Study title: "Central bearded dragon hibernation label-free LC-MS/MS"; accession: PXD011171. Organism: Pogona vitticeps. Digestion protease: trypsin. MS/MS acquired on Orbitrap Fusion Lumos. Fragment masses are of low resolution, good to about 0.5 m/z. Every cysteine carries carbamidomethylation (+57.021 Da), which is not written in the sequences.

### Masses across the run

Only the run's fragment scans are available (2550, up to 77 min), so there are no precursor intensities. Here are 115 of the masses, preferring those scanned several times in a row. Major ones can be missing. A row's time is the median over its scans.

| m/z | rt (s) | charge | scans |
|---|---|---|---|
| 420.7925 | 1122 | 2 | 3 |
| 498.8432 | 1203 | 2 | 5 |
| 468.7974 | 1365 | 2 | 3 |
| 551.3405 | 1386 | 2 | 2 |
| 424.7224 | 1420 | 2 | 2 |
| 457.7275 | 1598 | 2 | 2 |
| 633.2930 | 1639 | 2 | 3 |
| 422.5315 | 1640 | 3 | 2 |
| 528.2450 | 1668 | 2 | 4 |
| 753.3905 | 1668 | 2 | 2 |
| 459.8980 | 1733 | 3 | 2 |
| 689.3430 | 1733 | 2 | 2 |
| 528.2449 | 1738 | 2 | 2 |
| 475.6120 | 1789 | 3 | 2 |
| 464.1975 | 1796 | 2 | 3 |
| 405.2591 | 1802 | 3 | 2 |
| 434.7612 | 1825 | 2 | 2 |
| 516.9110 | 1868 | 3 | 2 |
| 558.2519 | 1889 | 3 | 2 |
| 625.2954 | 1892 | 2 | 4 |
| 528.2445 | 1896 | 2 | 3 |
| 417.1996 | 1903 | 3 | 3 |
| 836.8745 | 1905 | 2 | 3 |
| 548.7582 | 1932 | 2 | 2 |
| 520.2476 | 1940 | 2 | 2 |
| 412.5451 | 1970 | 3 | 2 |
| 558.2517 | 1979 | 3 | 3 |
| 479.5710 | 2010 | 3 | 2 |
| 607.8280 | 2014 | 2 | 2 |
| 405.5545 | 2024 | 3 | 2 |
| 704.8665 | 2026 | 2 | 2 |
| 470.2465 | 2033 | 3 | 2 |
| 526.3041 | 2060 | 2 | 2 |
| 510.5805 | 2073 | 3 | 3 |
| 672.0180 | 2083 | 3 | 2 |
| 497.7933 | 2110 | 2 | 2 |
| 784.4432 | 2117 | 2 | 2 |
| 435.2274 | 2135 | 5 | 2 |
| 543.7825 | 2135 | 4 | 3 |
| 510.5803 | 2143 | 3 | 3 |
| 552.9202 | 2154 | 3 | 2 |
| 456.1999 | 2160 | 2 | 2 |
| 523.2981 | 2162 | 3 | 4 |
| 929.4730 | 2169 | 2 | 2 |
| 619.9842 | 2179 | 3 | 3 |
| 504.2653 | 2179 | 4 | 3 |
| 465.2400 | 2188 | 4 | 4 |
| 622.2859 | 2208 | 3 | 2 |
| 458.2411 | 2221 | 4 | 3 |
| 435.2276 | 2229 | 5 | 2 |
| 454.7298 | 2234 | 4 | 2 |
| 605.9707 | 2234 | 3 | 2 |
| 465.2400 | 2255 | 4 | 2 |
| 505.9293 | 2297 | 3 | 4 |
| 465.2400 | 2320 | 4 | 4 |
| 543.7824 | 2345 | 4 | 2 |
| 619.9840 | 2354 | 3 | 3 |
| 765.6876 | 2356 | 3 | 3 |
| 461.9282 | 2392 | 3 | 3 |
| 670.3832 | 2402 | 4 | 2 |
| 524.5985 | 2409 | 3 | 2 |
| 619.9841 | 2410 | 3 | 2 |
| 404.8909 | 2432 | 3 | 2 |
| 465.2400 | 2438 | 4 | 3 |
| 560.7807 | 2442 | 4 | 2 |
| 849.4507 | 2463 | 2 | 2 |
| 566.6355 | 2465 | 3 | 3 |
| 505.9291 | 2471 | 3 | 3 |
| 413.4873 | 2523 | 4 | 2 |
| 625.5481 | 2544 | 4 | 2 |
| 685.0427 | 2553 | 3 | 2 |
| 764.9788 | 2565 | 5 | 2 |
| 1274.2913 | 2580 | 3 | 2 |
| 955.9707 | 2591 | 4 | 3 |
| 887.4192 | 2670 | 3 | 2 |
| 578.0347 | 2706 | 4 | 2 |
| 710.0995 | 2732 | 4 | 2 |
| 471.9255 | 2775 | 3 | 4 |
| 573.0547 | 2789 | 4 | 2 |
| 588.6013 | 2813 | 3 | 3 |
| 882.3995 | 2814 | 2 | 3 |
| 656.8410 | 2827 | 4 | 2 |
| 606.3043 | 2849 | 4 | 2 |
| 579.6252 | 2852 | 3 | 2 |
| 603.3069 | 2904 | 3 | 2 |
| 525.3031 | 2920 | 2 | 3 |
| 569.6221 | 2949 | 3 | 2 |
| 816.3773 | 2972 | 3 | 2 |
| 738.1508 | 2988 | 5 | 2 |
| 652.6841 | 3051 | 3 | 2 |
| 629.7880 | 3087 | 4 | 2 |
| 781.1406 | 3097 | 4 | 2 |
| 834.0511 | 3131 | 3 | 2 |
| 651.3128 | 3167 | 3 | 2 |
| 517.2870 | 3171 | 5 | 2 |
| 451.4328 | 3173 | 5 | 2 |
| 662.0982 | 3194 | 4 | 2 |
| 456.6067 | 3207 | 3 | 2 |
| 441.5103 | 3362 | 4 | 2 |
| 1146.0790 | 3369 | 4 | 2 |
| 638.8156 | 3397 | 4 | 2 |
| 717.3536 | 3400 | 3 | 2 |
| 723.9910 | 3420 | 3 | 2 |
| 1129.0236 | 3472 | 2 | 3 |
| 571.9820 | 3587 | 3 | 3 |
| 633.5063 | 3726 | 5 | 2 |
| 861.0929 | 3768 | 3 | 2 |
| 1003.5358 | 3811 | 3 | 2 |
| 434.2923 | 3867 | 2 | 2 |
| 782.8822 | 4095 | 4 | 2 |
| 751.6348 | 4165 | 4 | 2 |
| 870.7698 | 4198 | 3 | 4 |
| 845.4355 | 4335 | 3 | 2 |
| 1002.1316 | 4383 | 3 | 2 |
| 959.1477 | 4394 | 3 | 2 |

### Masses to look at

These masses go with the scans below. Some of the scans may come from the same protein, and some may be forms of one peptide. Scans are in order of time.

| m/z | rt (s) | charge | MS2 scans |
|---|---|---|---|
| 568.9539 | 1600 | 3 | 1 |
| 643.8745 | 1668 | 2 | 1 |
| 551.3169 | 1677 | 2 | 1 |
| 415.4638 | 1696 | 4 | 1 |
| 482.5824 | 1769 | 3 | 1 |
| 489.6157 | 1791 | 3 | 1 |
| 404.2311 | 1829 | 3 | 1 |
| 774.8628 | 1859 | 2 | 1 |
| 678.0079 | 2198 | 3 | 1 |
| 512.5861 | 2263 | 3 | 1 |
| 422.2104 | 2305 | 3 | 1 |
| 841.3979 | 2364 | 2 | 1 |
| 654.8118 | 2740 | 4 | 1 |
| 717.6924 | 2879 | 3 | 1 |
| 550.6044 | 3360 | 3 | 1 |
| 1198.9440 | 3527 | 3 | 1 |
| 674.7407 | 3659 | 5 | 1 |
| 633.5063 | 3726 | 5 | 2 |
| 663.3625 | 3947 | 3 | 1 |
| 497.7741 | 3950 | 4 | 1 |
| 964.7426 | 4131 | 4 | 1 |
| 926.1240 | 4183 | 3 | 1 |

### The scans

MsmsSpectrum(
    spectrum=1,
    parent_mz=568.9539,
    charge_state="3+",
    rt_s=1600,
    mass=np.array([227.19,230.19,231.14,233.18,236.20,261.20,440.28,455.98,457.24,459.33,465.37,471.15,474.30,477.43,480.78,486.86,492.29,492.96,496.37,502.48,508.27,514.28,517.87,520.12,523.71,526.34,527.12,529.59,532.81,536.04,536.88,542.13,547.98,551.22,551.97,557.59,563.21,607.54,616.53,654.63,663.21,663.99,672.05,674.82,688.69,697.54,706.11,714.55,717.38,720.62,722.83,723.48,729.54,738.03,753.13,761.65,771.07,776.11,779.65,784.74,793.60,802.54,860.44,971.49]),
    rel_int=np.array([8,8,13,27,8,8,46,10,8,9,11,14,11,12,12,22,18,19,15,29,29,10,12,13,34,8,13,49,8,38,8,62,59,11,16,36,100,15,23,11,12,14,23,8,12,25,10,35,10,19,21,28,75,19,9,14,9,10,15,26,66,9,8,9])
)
Matches: no reliable match

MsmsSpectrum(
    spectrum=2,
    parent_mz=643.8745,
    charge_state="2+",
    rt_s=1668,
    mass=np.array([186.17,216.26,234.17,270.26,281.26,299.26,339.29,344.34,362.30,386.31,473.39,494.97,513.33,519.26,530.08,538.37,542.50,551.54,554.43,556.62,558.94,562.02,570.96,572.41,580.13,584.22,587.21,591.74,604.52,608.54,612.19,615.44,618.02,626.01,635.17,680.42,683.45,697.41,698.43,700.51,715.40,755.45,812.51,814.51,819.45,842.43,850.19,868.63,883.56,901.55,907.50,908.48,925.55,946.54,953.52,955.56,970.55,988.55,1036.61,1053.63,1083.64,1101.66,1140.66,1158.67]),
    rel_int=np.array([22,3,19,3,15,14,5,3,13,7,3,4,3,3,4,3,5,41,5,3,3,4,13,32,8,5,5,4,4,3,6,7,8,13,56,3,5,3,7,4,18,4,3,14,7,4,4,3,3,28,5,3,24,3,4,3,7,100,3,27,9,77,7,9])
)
Matches:
1. GKLSSNQPIKSK (prob. 99%)
Protein: Musculoskeletal embryonic nuclear protein 1 (LOC110080623, A0A6J0U215)
Identified fragments:
186.17: b2
216.26: y2-H2O
234.17: y2
281.26: b3-H2O
299.26: b3
344.34: y3-H2O
362.30: y3
386.31: b4
473.39: b5
494.97: y9++
551.54: y10++
554.43: y5-H2O
570.96: b11++
572.41: y5
587.21: b6
615.44: y11++
635.17: parent-H2O++
683.45: y6-NH3
697.41: b7-H2O
698.43: b7-NH3
700.51: y6
715.40: b7
812.51: b8
814.51: y7
883.56: y8-H2O
901.55: y8
907.50: b9-H2O
925.55: b9
970.55: y9-H2O
988.55: y9
1036.61: b10-NH3
1053.63: b10
1083.64: y10-H2O
1101.66: y10
1140.66: b11

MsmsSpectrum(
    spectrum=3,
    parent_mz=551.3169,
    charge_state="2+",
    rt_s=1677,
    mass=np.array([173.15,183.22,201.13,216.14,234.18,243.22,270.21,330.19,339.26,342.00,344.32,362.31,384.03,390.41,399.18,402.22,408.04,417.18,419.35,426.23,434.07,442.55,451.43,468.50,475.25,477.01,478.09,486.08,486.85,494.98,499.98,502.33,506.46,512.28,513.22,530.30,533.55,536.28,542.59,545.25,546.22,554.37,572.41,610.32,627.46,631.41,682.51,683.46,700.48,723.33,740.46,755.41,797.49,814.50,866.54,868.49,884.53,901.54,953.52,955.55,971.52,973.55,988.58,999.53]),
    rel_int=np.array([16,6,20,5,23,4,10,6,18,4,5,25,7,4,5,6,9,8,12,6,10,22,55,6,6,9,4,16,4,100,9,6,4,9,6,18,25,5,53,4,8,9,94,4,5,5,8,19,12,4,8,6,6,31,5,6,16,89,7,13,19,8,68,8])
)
Against scan 2, this peptide measures about 185.12 Da lighter. The peaks in common include scan 2's y2, y3, y5, y6, y7, y8, y9 and y9++. Shifted by that mass: that scan's b4 to 201.13 (b2 here), b6 to 402.22 (b4 here), b7 to 530.30 (b5 here), b8 to 627.46 (b6 here), b9 to 740.46 (b7 here).
Matches:
1. LSSNQPIKSK (prob. 99%)
Protein: Musculoskeletal embryonic nuclear protein 1 (LOC110080623, A0A6J0U215)
Identified fragments:
173.15: a2
183.22: b2-H2O
201.13: b2
216.14: y2-H2O
234.18: y2
270.21: b3-H2O
344.32: y3-H2O
362.31: y3
402.22: b4
408.04: y7++
451.43: y8++
475.25: y4
494.98: y9++
502.33: a5
512.28: b5-H2O
530.30: b5
542.59: parent-H2O++
554.37: y5-H2O
572.41: y5
610.32: b6-NH3
627.46: b6
682.51: y6-H2O
683.46: y6-NH3
700.48: y6
723.33: b7-NH3
740.46: b7
797.49: y7-NH3
814.50: y7
868.49: b8
884.53: y8-NH3
901.54: y8
955.55: b9
971.52: y9-NH3
988.58: y9

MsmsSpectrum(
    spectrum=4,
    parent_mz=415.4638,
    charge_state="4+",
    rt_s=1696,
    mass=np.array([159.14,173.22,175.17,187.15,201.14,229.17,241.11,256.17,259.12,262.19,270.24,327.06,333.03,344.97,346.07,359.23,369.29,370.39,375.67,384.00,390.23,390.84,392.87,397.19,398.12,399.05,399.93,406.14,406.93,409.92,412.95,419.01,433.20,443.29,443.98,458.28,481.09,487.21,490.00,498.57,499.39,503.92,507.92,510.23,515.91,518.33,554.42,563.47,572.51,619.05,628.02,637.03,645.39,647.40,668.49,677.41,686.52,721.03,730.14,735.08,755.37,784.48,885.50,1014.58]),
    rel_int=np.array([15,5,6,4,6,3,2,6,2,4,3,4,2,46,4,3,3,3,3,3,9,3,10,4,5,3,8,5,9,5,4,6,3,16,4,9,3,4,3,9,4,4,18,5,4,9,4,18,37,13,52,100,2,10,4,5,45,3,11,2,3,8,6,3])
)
Matches:
1. ISSVEEETHEKKSR (prob. 99%)
Protein: Myomesin-1 isoform X1 (MYOM1, A0ABM5GB75)
Identified fragments:
173.22: a2
175.17: y1
201.14: b2
262.19: y2
270.24: b3-H2O
369.29: b4-H2O
390.23: y3
392.87: y6++
443.29: y7++
458.28: y11+++
507.92: y8++
518.33: y4
563.47: y9-H2O++
572.51: y9++
628.02: y10-H2O++
637.03: y10++
645.39: b6
647.40: y5
686.52: y11++
730.14: y12++
784.48: y6
885.50: y7
1014.58: y8

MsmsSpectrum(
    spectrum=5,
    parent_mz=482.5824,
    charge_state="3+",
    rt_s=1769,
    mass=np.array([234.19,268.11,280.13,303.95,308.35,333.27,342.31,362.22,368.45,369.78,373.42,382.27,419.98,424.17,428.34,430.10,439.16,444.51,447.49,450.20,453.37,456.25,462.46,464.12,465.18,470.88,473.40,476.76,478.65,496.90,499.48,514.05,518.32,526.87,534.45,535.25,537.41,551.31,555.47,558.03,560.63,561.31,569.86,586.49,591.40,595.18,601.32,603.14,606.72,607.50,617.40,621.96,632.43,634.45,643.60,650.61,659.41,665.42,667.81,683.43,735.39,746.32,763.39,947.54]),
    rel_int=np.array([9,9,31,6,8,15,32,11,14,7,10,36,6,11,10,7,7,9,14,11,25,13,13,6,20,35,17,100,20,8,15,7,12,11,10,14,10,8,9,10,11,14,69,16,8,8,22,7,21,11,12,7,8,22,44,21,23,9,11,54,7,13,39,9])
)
Matches:
1. CFARVEPSHKSK (prob. 99%)
Protein: Calcium-transporting ATPase (ATP2A2, A0ABM5F2E0)
Identified fragments:
234.19: y2
280.13: a2
308.35: b2
342.31: y6++
362.22: y3
373.42: b6-H2O++
382.27: b6++
456.25: y8++
476.76: parent-H2O+++
499.48: y4
518.32: b4-NH3
535.25: b4
569.86: y10++
586.49: y5
617.40: b5-NH3
634.45: b5
643.60: y11++
650.61: b11++
683.43: y6
763.39: b6
947.54: b8

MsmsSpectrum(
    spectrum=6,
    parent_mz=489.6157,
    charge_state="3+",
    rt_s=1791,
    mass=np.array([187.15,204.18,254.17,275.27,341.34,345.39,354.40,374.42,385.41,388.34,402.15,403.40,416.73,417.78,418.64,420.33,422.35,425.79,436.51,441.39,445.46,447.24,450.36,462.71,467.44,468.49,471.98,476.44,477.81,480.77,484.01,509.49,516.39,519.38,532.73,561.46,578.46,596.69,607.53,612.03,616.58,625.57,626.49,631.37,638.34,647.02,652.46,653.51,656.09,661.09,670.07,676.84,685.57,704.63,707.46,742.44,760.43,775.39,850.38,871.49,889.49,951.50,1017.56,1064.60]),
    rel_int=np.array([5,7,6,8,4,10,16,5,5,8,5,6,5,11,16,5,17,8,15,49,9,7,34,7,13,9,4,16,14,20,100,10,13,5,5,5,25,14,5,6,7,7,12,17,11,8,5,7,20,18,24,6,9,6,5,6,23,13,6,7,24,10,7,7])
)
Matches:
1. RPPVKEEDLKGAK (prob. 99%)
Protein: Musculoskeletal embryonic nuclear protein 1 (LOC110080623, A0A6J0U215)
Identified fragments:
254.17: b2
275.27: y3
345.39: b6-H2O++
354.40: b6++
403.40: y4
418.64: b7++
422.35: a4
441.39: b12+++
445.46: y8++
450.36: b4
467.44: b8-H2O++
476.44: b8++
484.01: parent-H2O+++
509.49: y9++
516.39: y5
532.73: b9++
561.46: b5-NH3
578.46: b5
596.69: b10++
607.53: y11++
625.57: b11++
631.37: y6
656.09: y12++
661.09: b12++
707.46: b6
742.44: y7-H2O
760.43: y7
871.49: y8-H2O
889.49: y8
951.50: b8
1017.56: y9
1064.60: b9

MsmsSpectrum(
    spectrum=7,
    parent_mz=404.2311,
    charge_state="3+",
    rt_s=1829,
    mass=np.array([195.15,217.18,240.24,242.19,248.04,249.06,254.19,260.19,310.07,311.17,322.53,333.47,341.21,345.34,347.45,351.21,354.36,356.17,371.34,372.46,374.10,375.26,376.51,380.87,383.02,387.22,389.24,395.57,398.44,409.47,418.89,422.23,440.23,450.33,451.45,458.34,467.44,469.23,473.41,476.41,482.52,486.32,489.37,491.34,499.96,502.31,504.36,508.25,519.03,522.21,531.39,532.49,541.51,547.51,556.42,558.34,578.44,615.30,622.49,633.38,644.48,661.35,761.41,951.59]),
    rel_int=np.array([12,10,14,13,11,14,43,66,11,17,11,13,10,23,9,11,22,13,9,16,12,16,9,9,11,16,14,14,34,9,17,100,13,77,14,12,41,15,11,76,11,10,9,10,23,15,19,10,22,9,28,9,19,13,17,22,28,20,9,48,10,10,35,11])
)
Compared with scan 6, the neutral mass is about 256.15 Da lighter. The peaks in common include scan 6's b2, b4, b5, b6++, b7++, b8 and b8++. Moved by the same mass: that scan's y5 to 260.19 (y2 here), y6 to 375.26 (y3 here), y7 to 504.36 (y4 here), y8 to 633.38 (y5 here), y9 to 761.41 (y6 here).
Matches:
1. RPPVKEEDLK (prob. 99%)
Protein: Musculoskeletal embryonic nuclear protein 1 (LOC110080623, A0A6J0U215)
Identified fragments:
242.19: y2-H2O
254.19: b2
260.19: y2
351.21: b3
354.36: b6++
375.26: y3
398.44: parent-H2O+++
418.89: b7++
450.33: b4
451.45: b4 13C
467.44: b8-H2O++
476.41: b8++
486.32: y4-H2O
504.36: y4
578.44: b5
633.38: y5
761.41: y6
951.59: b8

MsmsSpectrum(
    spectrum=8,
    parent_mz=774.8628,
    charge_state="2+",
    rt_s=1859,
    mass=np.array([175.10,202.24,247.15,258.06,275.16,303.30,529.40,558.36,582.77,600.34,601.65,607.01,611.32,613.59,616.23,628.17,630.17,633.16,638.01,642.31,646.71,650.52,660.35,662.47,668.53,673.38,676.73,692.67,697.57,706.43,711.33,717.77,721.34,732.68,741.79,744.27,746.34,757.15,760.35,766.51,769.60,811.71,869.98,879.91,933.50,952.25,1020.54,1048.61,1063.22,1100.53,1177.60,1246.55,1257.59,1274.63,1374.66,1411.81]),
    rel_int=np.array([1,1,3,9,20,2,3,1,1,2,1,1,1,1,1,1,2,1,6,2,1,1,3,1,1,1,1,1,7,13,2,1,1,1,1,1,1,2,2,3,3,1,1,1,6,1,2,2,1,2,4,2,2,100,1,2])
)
Matches:
1. HHPEDFQEPEKR (prob. 99%)
Protein: NADH dehydrogenase [ubiquinone] 1 subunit C2 (NDUFC2, A0A6J0V4Y8)
Identified fragments:
247.15: a2
258.06: b2-NH3
275.16: b2
303.30: y2
529.40: y4
638.01: y10++
697.57: y11-H2O++
706.43: y11++
769.60: y6-NH3
933.50: y7
1020.54: b8
1048.61: y8
1177.60: y9
1257.59: y10-NH3
1274.63: y10

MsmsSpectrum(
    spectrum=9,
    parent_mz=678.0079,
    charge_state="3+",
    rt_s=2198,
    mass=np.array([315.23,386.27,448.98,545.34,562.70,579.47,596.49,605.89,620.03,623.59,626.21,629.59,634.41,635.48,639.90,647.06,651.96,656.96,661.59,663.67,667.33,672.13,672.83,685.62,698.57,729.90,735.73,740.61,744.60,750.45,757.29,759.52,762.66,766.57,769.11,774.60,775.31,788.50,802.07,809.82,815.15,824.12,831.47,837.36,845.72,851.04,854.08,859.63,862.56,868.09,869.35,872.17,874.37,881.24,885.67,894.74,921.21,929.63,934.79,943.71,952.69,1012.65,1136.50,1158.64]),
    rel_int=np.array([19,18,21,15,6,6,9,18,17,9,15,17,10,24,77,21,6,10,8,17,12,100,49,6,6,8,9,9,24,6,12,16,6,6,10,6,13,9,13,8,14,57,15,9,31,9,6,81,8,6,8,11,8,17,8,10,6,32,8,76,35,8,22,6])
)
Matches:
1. DRTGDETVFDRPKEAPAK (prob. 99%)
Protein: Musculoskeletal embryonic nuclear protein 1 (LOC110080623, A0A6J0U215)
Identified fragments:
315.23: y3
386.27: y4
448.98: y8++
545.34: b5
605.89: b16+++
629.59: y11++ or b17+++
639.90: y17+++
647.06: b11++
672.13: parent-H2O+++
740.61: y7
744.60: y13++
750.45: b13-H2O++
757.29: b7-H2O
759.52: b13++
775.31: b7
802.07: y14++
815.15: b14-H2O++
824.12: b14++
859.63: b15++
874.37: b8
881.24: y16++
943.71: b17++
1136.50: b10
1158.64: y10

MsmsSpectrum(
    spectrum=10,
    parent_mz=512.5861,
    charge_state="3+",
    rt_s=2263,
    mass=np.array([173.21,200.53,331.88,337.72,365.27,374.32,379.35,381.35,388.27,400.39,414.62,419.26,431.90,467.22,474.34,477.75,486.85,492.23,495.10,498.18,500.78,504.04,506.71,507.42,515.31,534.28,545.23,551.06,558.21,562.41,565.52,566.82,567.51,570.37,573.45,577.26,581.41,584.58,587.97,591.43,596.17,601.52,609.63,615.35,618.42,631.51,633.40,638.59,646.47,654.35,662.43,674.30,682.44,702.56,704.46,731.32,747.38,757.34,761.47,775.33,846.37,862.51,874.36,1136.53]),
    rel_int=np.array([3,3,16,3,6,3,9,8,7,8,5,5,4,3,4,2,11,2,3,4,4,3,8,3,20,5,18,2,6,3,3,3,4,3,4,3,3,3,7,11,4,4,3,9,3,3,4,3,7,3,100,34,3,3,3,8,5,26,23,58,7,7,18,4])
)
Compared with scan 9, this peptide measures about 496.27 Da lighter. The peaks in common include that scan's b5, b7, b8 and b10. Moved by the same mass: scan 9's y10 to 662.43 (y5 here).
Matches:
1. DRTGDETVFDRPK (prob. 99%)
Protein: Musculoskeletal embryonic nuclear protein 1 (LOC110080623, A0A6J0U215)
Identified fragments:
331.88: y5++
337.72: b6++
379.35: b7-H2O++
381.35: y6++
388.27: b7++
400.39: y3
515.31: y4
545.23: b5
662.43: y5
674.30: b6
757.34: b7-H2O
761.47: y6
775.33: b7
862.51: y7
874.36: b8
1136.53: b10

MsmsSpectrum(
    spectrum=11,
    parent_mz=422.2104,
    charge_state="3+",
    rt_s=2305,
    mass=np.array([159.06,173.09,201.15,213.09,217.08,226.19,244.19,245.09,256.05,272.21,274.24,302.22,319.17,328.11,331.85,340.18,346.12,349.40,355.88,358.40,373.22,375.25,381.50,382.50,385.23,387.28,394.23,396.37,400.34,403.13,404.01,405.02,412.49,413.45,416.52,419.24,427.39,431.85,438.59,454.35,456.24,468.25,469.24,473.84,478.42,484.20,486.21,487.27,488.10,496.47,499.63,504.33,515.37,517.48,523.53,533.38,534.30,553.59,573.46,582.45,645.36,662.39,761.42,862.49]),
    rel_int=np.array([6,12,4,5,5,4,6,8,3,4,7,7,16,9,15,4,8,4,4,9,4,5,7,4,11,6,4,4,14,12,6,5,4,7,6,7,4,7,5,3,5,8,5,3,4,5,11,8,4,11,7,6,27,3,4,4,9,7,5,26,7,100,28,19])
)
Against scan 10, this peptide measures about 271.13 Da lighter. Shared peaks include that scan's y3, y4, y5, y5++, y6 and y7. Shifted by that mass: scan 10's b5 to 274.24 (b3 here), b6 to 403.13 (b4 here), b7 to 504.33 (b5 here).
Matches:
1. TGDETVFDRPK (prob. 99%)
Protein: Musculoskeletal embryonic nuclear protein 1 (LOC110080623, A0A6J0U215)
Identified fragments:
159.06: b2
226.19: y2-H2O
244.19: y2
274.24: b3
331.85: y5++
385.23: b4-H2O
400.34: y3
403.13: b4
431.85: y7++
486.21: b5-H2O
496.47: y8++
504.33: b5
515.37: y4
582.45: y10++
662.39: y5
761.42: y6
862.49: y7

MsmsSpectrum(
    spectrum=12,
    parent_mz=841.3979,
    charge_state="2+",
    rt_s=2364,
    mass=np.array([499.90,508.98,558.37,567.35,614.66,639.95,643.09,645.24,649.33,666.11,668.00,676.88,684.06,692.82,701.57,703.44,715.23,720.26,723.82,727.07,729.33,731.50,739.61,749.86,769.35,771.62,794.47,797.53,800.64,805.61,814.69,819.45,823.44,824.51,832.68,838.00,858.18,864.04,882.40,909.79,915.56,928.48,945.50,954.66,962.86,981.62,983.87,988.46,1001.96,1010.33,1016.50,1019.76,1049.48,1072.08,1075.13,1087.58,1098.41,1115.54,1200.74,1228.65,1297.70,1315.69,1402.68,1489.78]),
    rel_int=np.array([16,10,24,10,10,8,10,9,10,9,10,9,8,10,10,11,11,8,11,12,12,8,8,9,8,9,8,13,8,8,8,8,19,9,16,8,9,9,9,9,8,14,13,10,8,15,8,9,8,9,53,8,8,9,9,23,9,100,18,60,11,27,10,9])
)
Matches:
1. LRQSEDESAVLSSSSS (prob. 99%)
Protein: Sperm-associated antigen 7 homolog (SPAG7, A0ABM5EJR6)
Identified fragments:
567.35: y6
729.33: b6
832.68: parent-H2O++
928.48: b8-NH3
945.50: b8
988.46: a9
1016.50: b9
1087.58: a10
1115.54: b10
1228.65: b11
1297.70: b12-H2O
1315.69: b12
1402.68: b13
1489.78: b14

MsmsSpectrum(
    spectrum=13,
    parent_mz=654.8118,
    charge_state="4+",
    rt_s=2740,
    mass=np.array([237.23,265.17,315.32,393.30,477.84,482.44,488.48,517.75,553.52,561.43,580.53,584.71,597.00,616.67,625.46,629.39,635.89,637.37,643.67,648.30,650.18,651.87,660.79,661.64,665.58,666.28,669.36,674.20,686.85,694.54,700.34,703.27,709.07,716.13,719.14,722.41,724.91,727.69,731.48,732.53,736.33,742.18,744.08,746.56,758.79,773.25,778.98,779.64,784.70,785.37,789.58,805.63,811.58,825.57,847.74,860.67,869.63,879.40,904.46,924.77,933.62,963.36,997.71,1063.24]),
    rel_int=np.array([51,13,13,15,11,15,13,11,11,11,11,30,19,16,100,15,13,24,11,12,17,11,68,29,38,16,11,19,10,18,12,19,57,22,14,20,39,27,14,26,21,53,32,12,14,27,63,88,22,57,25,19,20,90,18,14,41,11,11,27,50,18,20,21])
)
Matches:
1. TYQVMKQCEQAGSAAPSVFSRDR (prob. 99%)
Protein: Musculoskeletal embryonic nuclear protein 1 (LOC110080623, A0A6J0U215)
Identified fragments:
237.23: a2
265.17: b2
393.30: b3
482.44: y8++
553.52: y10++
597.00: y11++
625.46: y12++
660.79: y13++
665.58: y18+++
709.07: y19+++
724.91: y14++
742.18: y20+++
779.64: y6
789.58: y15++
869.63: y16++
879.40: b7
933.62: y17++
963.36: y8
997.71: y18++
1063.24: y19++

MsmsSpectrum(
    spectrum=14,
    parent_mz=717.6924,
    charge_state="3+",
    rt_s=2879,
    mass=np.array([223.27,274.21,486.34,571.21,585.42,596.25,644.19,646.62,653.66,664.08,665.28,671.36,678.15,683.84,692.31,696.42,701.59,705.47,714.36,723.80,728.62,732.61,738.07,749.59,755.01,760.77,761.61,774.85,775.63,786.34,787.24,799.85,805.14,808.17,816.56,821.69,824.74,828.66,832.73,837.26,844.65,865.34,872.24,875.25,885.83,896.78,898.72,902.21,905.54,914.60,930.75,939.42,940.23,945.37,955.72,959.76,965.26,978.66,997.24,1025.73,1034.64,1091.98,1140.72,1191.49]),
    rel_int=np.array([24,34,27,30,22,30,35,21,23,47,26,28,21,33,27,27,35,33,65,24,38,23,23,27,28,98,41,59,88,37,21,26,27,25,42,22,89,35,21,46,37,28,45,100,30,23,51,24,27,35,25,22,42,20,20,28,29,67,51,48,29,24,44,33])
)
Relative to scan 11, this peptide measures about 886.45 Da heavier. The peaks in common include scan 11's b3. Moved by the same mass, divided by the ion's charge: that scan's y5++ to 774.85 (y14++ here), y7++ to 875.25 (y16++ here), y8++ to 939.42 (y17++ here), y10++ to 1025.73 (y19++ here).
Matches:
1. TGDETVFDRPKEAPAKSVFG (prob. 99%)
Protein: Musculoskeletal embryonic nuclear protein 1 (LOC110080623, A0A6J0U215)
Identified fragments:
223.27: y2
274.21: b3
644.19: y12++
701.59: y13++
705.47: y7
723.80: b13++
774.85: y14++
808.17: b15++
824.74: y15++
865.34: b8
872.24: b16++
875.25: y16++
905.54: y9
939.42: y17++
965.26: b18++
997.24: y18++
1025.73: y19++

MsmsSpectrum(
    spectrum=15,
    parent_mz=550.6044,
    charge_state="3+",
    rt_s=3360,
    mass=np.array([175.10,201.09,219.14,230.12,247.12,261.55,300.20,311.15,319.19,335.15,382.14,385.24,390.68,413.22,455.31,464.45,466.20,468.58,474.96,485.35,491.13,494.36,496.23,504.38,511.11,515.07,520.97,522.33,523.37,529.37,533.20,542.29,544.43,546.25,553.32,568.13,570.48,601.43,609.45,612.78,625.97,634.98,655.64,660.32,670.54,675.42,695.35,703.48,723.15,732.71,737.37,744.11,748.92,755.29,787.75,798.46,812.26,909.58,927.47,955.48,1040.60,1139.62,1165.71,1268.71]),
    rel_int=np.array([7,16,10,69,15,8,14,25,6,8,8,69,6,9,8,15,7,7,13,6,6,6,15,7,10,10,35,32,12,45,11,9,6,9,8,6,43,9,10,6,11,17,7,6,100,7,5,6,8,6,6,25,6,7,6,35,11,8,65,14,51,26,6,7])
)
Matches:
1. YM[+15.9949]AEVLEEFHPIR (prob. 99%)
Protein: NADH dehydrogenase [ubiquinone] 1 subunit C2 (NDUFC2, A0A6J0V4Y8)
Identified fragments:
175.10: y1
311.15: b2
335.15: y5++
382.14: b3
385.24: y3
390.68: y6-H2O++
455.31: y7-H2O++
464.45: y7++
491.13: b8++
496.23: y12+++
504.38: y4-H2O
511.11: b4
520.97: y8++
522.33: y4
523.37: y4 13C
570.48: y9++
625.97: y10-H2O++
634.98: y10++
670.54: y11++
744.11: y12++
798.46: y6
927.47: y7
1040.60: y8
1139.62: y9
1268.71: y10

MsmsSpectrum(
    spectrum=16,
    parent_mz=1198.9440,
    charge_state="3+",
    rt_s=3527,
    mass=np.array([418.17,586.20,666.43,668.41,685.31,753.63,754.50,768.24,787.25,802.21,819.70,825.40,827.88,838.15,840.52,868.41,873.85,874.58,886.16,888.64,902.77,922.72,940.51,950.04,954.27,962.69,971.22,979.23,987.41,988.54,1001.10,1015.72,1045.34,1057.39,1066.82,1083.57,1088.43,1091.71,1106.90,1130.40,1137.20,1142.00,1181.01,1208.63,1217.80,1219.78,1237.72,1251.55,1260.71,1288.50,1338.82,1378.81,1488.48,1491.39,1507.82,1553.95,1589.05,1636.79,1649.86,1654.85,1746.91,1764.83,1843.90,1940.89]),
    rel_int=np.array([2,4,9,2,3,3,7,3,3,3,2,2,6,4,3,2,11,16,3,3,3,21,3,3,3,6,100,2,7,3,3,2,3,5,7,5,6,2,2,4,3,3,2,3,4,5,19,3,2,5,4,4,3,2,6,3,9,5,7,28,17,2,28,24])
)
Matches:
1. TSQTPPAANKSPVVEFPPPPTYAETFSSPPPVTR (prob. 99%)
Protein: Synaptopodin (SYNPO, A0A6J0UP34)
Identified fragments:
418.17: b4
666.43: y6
753.63: y7
825.40: y15++
840.52: y8
868.41: b9
873.85: y16++
922.72: y17++
971.22: y18++
987.41: y9
988.54: y9 13C
1083.57: b11
1217.80: y11
1288.50: y12
1378.81: b14
1507.82: b15
1589.05: y30++
1636.79: b16-H2O
1649.86: y15
1654.85: b16
1746.91: y16
1843.90: y17
1940.89: y18

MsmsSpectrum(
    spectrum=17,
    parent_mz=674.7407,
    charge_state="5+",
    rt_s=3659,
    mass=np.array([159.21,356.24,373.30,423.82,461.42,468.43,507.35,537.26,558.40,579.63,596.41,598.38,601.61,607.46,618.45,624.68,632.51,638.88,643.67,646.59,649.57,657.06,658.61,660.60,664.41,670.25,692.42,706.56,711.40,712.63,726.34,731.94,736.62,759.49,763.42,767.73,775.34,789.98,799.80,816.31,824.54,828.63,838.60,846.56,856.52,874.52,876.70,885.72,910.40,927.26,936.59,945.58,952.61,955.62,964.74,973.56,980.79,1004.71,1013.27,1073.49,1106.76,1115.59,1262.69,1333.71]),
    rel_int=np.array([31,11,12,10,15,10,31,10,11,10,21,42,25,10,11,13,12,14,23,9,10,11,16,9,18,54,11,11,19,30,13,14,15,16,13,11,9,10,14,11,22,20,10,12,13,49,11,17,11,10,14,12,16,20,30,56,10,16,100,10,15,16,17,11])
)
Matches:
1. VDYKTGPIVWGEPGTNGQHAFYQLIHQGTR (prob. 99%)
Protein: Glucose-6-phosphate isomerase (GPI, A0ABM5EUY0)
Identified fragments:
159.21: W immonium
356.24: y6++
461.42: y4
558.40: y9++
598.38: y5
607.46: b5
624.68: y16+++
643.67: y17+++
664.41: b6
711.40: y6
824.54: y7
828.63: y14++
846.56: a8
856.52: b8-H2O
874.52: b8
885.72: y15++
945.58: a9
952.61: y8
964.74: y17++
973.56: b9
1013.27: y18++
1115.59: y9
1262.69: y10
1333.71: y11

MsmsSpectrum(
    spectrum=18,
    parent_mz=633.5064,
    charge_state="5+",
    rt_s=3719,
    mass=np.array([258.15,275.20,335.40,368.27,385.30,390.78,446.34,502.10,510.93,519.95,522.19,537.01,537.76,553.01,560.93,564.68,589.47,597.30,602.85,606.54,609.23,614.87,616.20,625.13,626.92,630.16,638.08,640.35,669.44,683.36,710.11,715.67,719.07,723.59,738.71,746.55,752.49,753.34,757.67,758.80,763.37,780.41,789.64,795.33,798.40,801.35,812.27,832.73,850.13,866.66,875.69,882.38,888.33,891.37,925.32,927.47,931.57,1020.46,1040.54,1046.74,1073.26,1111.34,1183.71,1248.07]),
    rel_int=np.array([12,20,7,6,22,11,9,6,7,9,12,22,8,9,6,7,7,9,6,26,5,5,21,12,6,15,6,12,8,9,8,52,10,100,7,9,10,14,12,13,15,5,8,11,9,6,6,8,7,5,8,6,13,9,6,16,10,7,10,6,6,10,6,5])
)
Against scan 15, this peptide measures about 1513.70 Da heavier. The peaks in common include scan 15's y3, y4, y5++, y6, y7 and y8. Moved by the same mass, divided by the ion's charge: that scan's b8++ to 1248.07 (b20++ here).
Matches:
1. HHPEDFQEPEKRYMAEVLEEFHPIR (prob. 99%)
Protein: NADH dehydrogenase [ubiquinone] 1 subunit C2 (NDUFC2, A0A6J0V4Y8)
Identified fragments:
275.20: b2
335.40: y5++
368.27: y3-NH3
385.30: y3
446.34: b7++
522.19: y4
616.20: b5
630.16: parent-H2O^5
640.35: y15+++
669.44: y5
683.36: y16+++
715.67: y17+++
746.55: b18+++
763.37: b6
780.41: y6-H2O
798.40: y6
832.73: b20+++
891.37: b7
927.47: y7
931.57: y22+++
1020.46: b8
1040.54: y8
1183.71: b19++
1248.07: b20++

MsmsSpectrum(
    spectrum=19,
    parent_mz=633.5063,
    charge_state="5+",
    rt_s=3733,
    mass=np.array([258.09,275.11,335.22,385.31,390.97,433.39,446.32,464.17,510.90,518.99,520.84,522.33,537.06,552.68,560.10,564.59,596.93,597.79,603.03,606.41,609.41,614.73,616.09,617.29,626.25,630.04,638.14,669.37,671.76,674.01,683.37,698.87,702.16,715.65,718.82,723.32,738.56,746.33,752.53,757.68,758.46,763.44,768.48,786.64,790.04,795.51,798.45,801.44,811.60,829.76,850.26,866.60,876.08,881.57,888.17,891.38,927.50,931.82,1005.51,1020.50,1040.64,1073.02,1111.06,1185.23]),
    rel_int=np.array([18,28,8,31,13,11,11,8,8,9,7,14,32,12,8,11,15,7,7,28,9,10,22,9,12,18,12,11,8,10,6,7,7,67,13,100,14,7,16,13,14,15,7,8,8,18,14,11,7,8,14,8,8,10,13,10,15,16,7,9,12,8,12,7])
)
The same precursor as scan 18 and at about the same time. The peaks in common include that scan's y4, y5, y5++, y6, y7, y8, y16+++ and y17+++.
Matches:
1. HHPEDFQEPEKRYMAEVLEEFHPIR (prob. 99%)
Protein: NADH dehydrogenase [ubiquinone] 1 subunit C2 (NDUFC2, A0A6J0V4Y8)
Identified fragments:
275.11: b2
335.22: y5++
385.31: y3
446.32: b7++
520.84: y8++
522.33: y4
630.04: parent-H2O^5
669.37: y5
683.37: y16+++
715.65: y17+++
763.44: b6
798.45: y6
801.44: y19+++
891.38: b7
927.50: y7
1020.50: b8
1040.64: y8

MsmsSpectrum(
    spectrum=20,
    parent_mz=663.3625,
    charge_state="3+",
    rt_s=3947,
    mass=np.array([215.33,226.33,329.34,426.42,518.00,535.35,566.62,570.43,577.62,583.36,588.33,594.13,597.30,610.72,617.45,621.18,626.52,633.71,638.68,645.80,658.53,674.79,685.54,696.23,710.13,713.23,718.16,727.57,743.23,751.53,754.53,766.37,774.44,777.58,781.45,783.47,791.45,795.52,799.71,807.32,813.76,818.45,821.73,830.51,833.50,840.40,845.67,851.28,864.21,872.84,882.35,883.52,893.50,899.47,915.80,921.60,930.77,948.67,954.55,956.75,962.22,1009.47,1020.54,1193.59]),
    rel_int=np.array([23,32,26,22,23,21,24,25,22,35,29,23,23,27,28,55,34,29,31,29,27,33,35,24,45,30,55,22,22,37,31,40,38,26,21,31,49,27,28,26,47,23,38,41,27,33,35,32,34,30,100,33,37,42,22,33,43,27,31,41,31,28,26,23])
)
Matches:
1. KPPPDEKEIAEALKIFY (prob. 99%)
Protein: glutathione transferase (LOC110071524, A0ABM5GG55)
Identified fragments:
226.33: b2
329.34: y2
518.00: b9++
535.35: b5
570.43: y4
710.13: b13++
727.57: y12++
754.53: y6
830.51: b15++
833.50: y14++
882.35: y15++
921.60: b8
930.77: y16++
954.55: y8

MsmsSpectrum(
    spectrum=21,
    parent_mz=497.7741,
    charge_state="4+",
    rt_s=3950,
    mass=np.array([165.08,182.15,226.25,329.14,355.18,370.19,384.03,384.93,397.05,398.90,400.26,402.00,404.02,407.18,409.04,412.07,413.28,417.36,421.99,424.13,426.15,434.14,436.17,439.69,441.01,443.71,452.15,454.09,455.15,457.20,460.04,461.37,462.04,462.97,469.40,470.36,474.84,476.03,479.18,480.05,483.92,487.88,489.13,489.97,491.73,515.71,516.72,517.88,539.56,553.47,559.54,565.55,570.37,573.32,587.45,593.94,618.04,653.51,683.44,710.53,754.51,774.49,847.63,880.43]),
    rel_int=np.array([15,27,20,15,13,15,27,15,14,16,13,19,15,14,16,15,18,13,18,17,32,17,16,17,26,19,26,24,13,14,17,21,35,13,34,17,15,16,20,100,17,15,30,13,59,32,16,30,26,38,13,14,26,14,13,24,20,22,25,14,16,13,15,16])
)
The same neutral mass as scan 20, at another charge and at about the same time. Shared peaks include scan 20's b2, y2, y4 and y6.
Matches:
1. KPPPDEKEIAEALKIFY (prob. 99%)
Protein: glutathione transferase (LOC110071524, A0ABM5GG55)
Identified fragments:
182.15: y1
226.25: b2
329.14: y2
397.05: b7++
461.37: b8++
553.47: b10++
570.37: y4
618.04: b11++
653.51: b12++
683.44: y5
754.51: y6

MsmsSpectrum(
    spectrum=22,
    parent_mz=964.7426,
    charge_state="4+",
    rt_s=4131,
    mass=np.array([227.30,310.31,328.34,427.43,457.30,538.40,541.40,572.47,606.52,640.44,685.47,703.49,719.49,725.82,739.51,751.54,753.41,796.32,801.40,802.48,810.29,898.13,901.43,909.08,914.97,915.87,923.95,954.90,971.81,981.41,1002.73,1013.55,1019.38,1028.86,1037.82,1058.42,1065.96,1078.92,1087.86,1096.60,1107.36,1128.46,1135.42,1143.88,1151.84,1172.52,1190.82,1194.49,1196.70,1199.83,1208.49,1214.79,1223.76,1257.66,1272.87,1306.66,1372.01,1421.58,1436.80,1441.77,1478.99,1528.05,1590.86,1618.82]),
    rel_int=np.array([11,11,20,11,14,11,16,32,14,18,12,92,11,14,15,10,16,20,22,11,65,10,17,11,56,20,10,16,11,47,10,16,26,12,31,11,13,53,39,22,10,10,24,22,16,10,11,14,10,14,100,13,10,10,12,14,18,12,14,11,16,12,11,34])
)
Matches:
1. SFNRTPKGWTSENIPIMITIQPTEVNVVPETEDL (prob. 90%)
Protein: Myozenin-2 (MYOZ2, A0A6J0STT9)
Identified fragments:
606.52: y5 or b5
685.47: b6-H2O or y6-H2O
703.49: y6 or b6
753.41: b13++
810.29: b14++
901.43: y8
914.97: b24+++ or b16++
1087.86: b19++
1096.60: y10-H2O
1208.49: b21++
1372.01: b24++
1421.58: b25++
1441.77: y13
1528.05: b27++
1590.86: a14
1618.82: b14

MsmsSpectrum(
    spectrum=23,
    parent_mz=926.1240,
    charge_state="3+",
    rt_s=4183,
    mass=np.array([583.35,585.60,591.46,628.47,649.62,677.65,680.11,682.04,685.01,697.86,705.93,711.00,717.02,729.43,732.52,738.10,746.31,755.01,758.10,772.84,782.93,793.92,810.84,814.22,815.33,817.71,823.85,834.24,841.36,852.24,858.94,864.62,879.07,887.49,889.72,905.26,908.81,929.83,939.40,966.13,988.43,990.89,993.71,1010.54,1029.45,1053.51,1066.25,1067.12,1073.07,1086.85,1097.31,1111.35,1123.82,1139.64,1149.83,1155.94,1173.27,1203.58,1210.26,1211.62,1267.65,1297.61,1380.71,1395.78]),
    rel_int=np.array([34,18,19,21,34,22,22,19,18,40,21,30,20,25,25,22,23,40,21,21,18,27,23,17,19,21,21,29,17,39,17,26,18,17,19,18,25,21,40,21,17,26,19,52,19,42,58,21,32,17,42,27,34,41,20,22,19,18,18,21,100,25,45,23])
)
Matches:
1. GQRGAIPEDEPFVLGAEASNFLSESR (prob. 99%)
Protein: Synaptopodin (SYNPO, A0A6J0UP34)
Identified fragments:
583.35: b6
591.46: y5
649.62: b12++
814.22: y15++
852.24: y7
939.40: y8
1010.54: y9
1053.51: b10
1097.31: y20++
1139.64: y10
1267.65: y12
1297.61: b12
1380.71: y13

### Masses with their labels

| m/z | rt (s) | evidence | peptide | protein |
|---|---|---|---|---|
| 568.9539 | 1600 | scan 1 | no label | - |
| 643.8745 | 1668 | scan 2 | GKLSSNQPIKSK | Musculoskeletal embryonic nuclear protein 1 (A0A6J0U215) |
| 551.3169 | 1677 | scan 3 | LSSNQPIKSK | Musculoskeletal embryonic nuclear protein 1 (A0A6J0U215) |
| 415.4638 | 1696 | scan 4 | ISSVEEETHEKKSR | MYOM1 |
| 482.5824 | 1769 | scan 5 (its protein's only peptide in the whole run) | CFARVEPSHKSK | ATP2A2 (rests on one peptide) |
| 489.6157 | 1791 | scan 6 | RPPVKEEDLKGAK | Musculoskeletal embryonic nuclear protein 1 (A0A6J0U215) |
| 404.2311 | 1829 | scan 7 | RPPVKEEDLK | Musculoskeletal embryonic nuclear protein 1 (A0A6J0U215) |
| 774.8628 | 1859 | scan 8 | HHPEDFQEPEKR | NDUFC2 |
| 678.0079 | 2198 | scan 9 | DRTGDETVFDRPKEAPAK | Musculoskeletal embryonic nuclear protein 1 (A0A6J0U215) |
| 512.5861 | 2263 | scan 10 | DRTGDETVFDRPK | Musculoskeletal embryonic nuclear protein 1 (A0A6J0U215) |
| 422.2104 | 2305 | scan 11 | TGDETVFDRPK | Musculoskeletal embryonic nuclear protein 1 (A0A6J0U215) |
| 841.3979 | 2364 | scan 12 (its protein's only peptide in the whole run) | LRQSEDESAVLSSSSS | SPAG7 (rests on one peptide) |
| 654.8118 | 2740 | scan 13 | TYQVMKQCEQAGSAAPSVFSRDR | Musculoskeletal embryonic nuclear protein 1 (A0A6J0U215) |
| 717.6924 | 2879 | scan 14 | TGDETVFDRPKEAPAKSVFG | Musculoskeletal embryonic nuclear protein 1 (A0A6J0U215) |
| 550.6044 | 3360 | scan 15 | YM[+15.9949]AEVLEEFHPIR | NDUFC2 |
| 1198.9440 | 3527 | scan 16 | TSQTPPAANKSPVVEFPPPPTYAETFSSPPPVTR | SYNPO |
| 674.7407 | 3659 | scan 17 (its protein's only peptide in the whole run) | VDYKTGPIVWGEPGTNGQHAFYQLIHQGTR | GPI (rests on one peptide) |
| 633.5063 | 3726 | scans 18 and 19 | HHPEDFQEPEKRYMAEVLEEFHPIR | NDUFC2 |
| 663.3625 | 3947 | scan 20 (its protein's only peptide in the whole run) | KPPPDEKEIAEALKIFY | glutathione transferase (A0ABM5GG55) (rests on one peptide) |
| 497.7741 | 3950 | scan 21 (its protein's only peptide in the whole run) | KPPPDEKEIAEALKIFY | glutathione transferase (A0ABM5GG55) (rests on one peptide) |
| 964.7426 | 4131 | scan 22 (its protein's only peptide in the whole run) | SFNRTPKGWTSENIPIMITIQPTEVNVVPETEDL | MYOZ2 (rests on one peptide) |
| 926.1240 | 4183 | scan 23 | GQRGAIPEDEPFVLGAEASNFLSESR | SYNPO |

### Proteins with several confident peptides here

- Scans 2, 3, 6, 7, 9, 10, 11, 13 and 14: 9 peptides of Musculoskeletal embryonic nuclear protein 1 (LOC110080623, A0A6J0U215). These scans cover residues 11-78 of its 78 residues.
- Scans 8, 15, 18 and 19: 3 peptides of NADH dehydrogenase [ubiquinone] 1 subunit C2 (NDUFC2, A0A6J0V4Y8). These scans cover residues 89-113 of its 113 residues.
- Scans 16 and 23: 2 peptides of Synaptopodin (SYNPO, A0A6J0UP34). These scans cover residues 507-540 and 666-691 of its 1297 residues.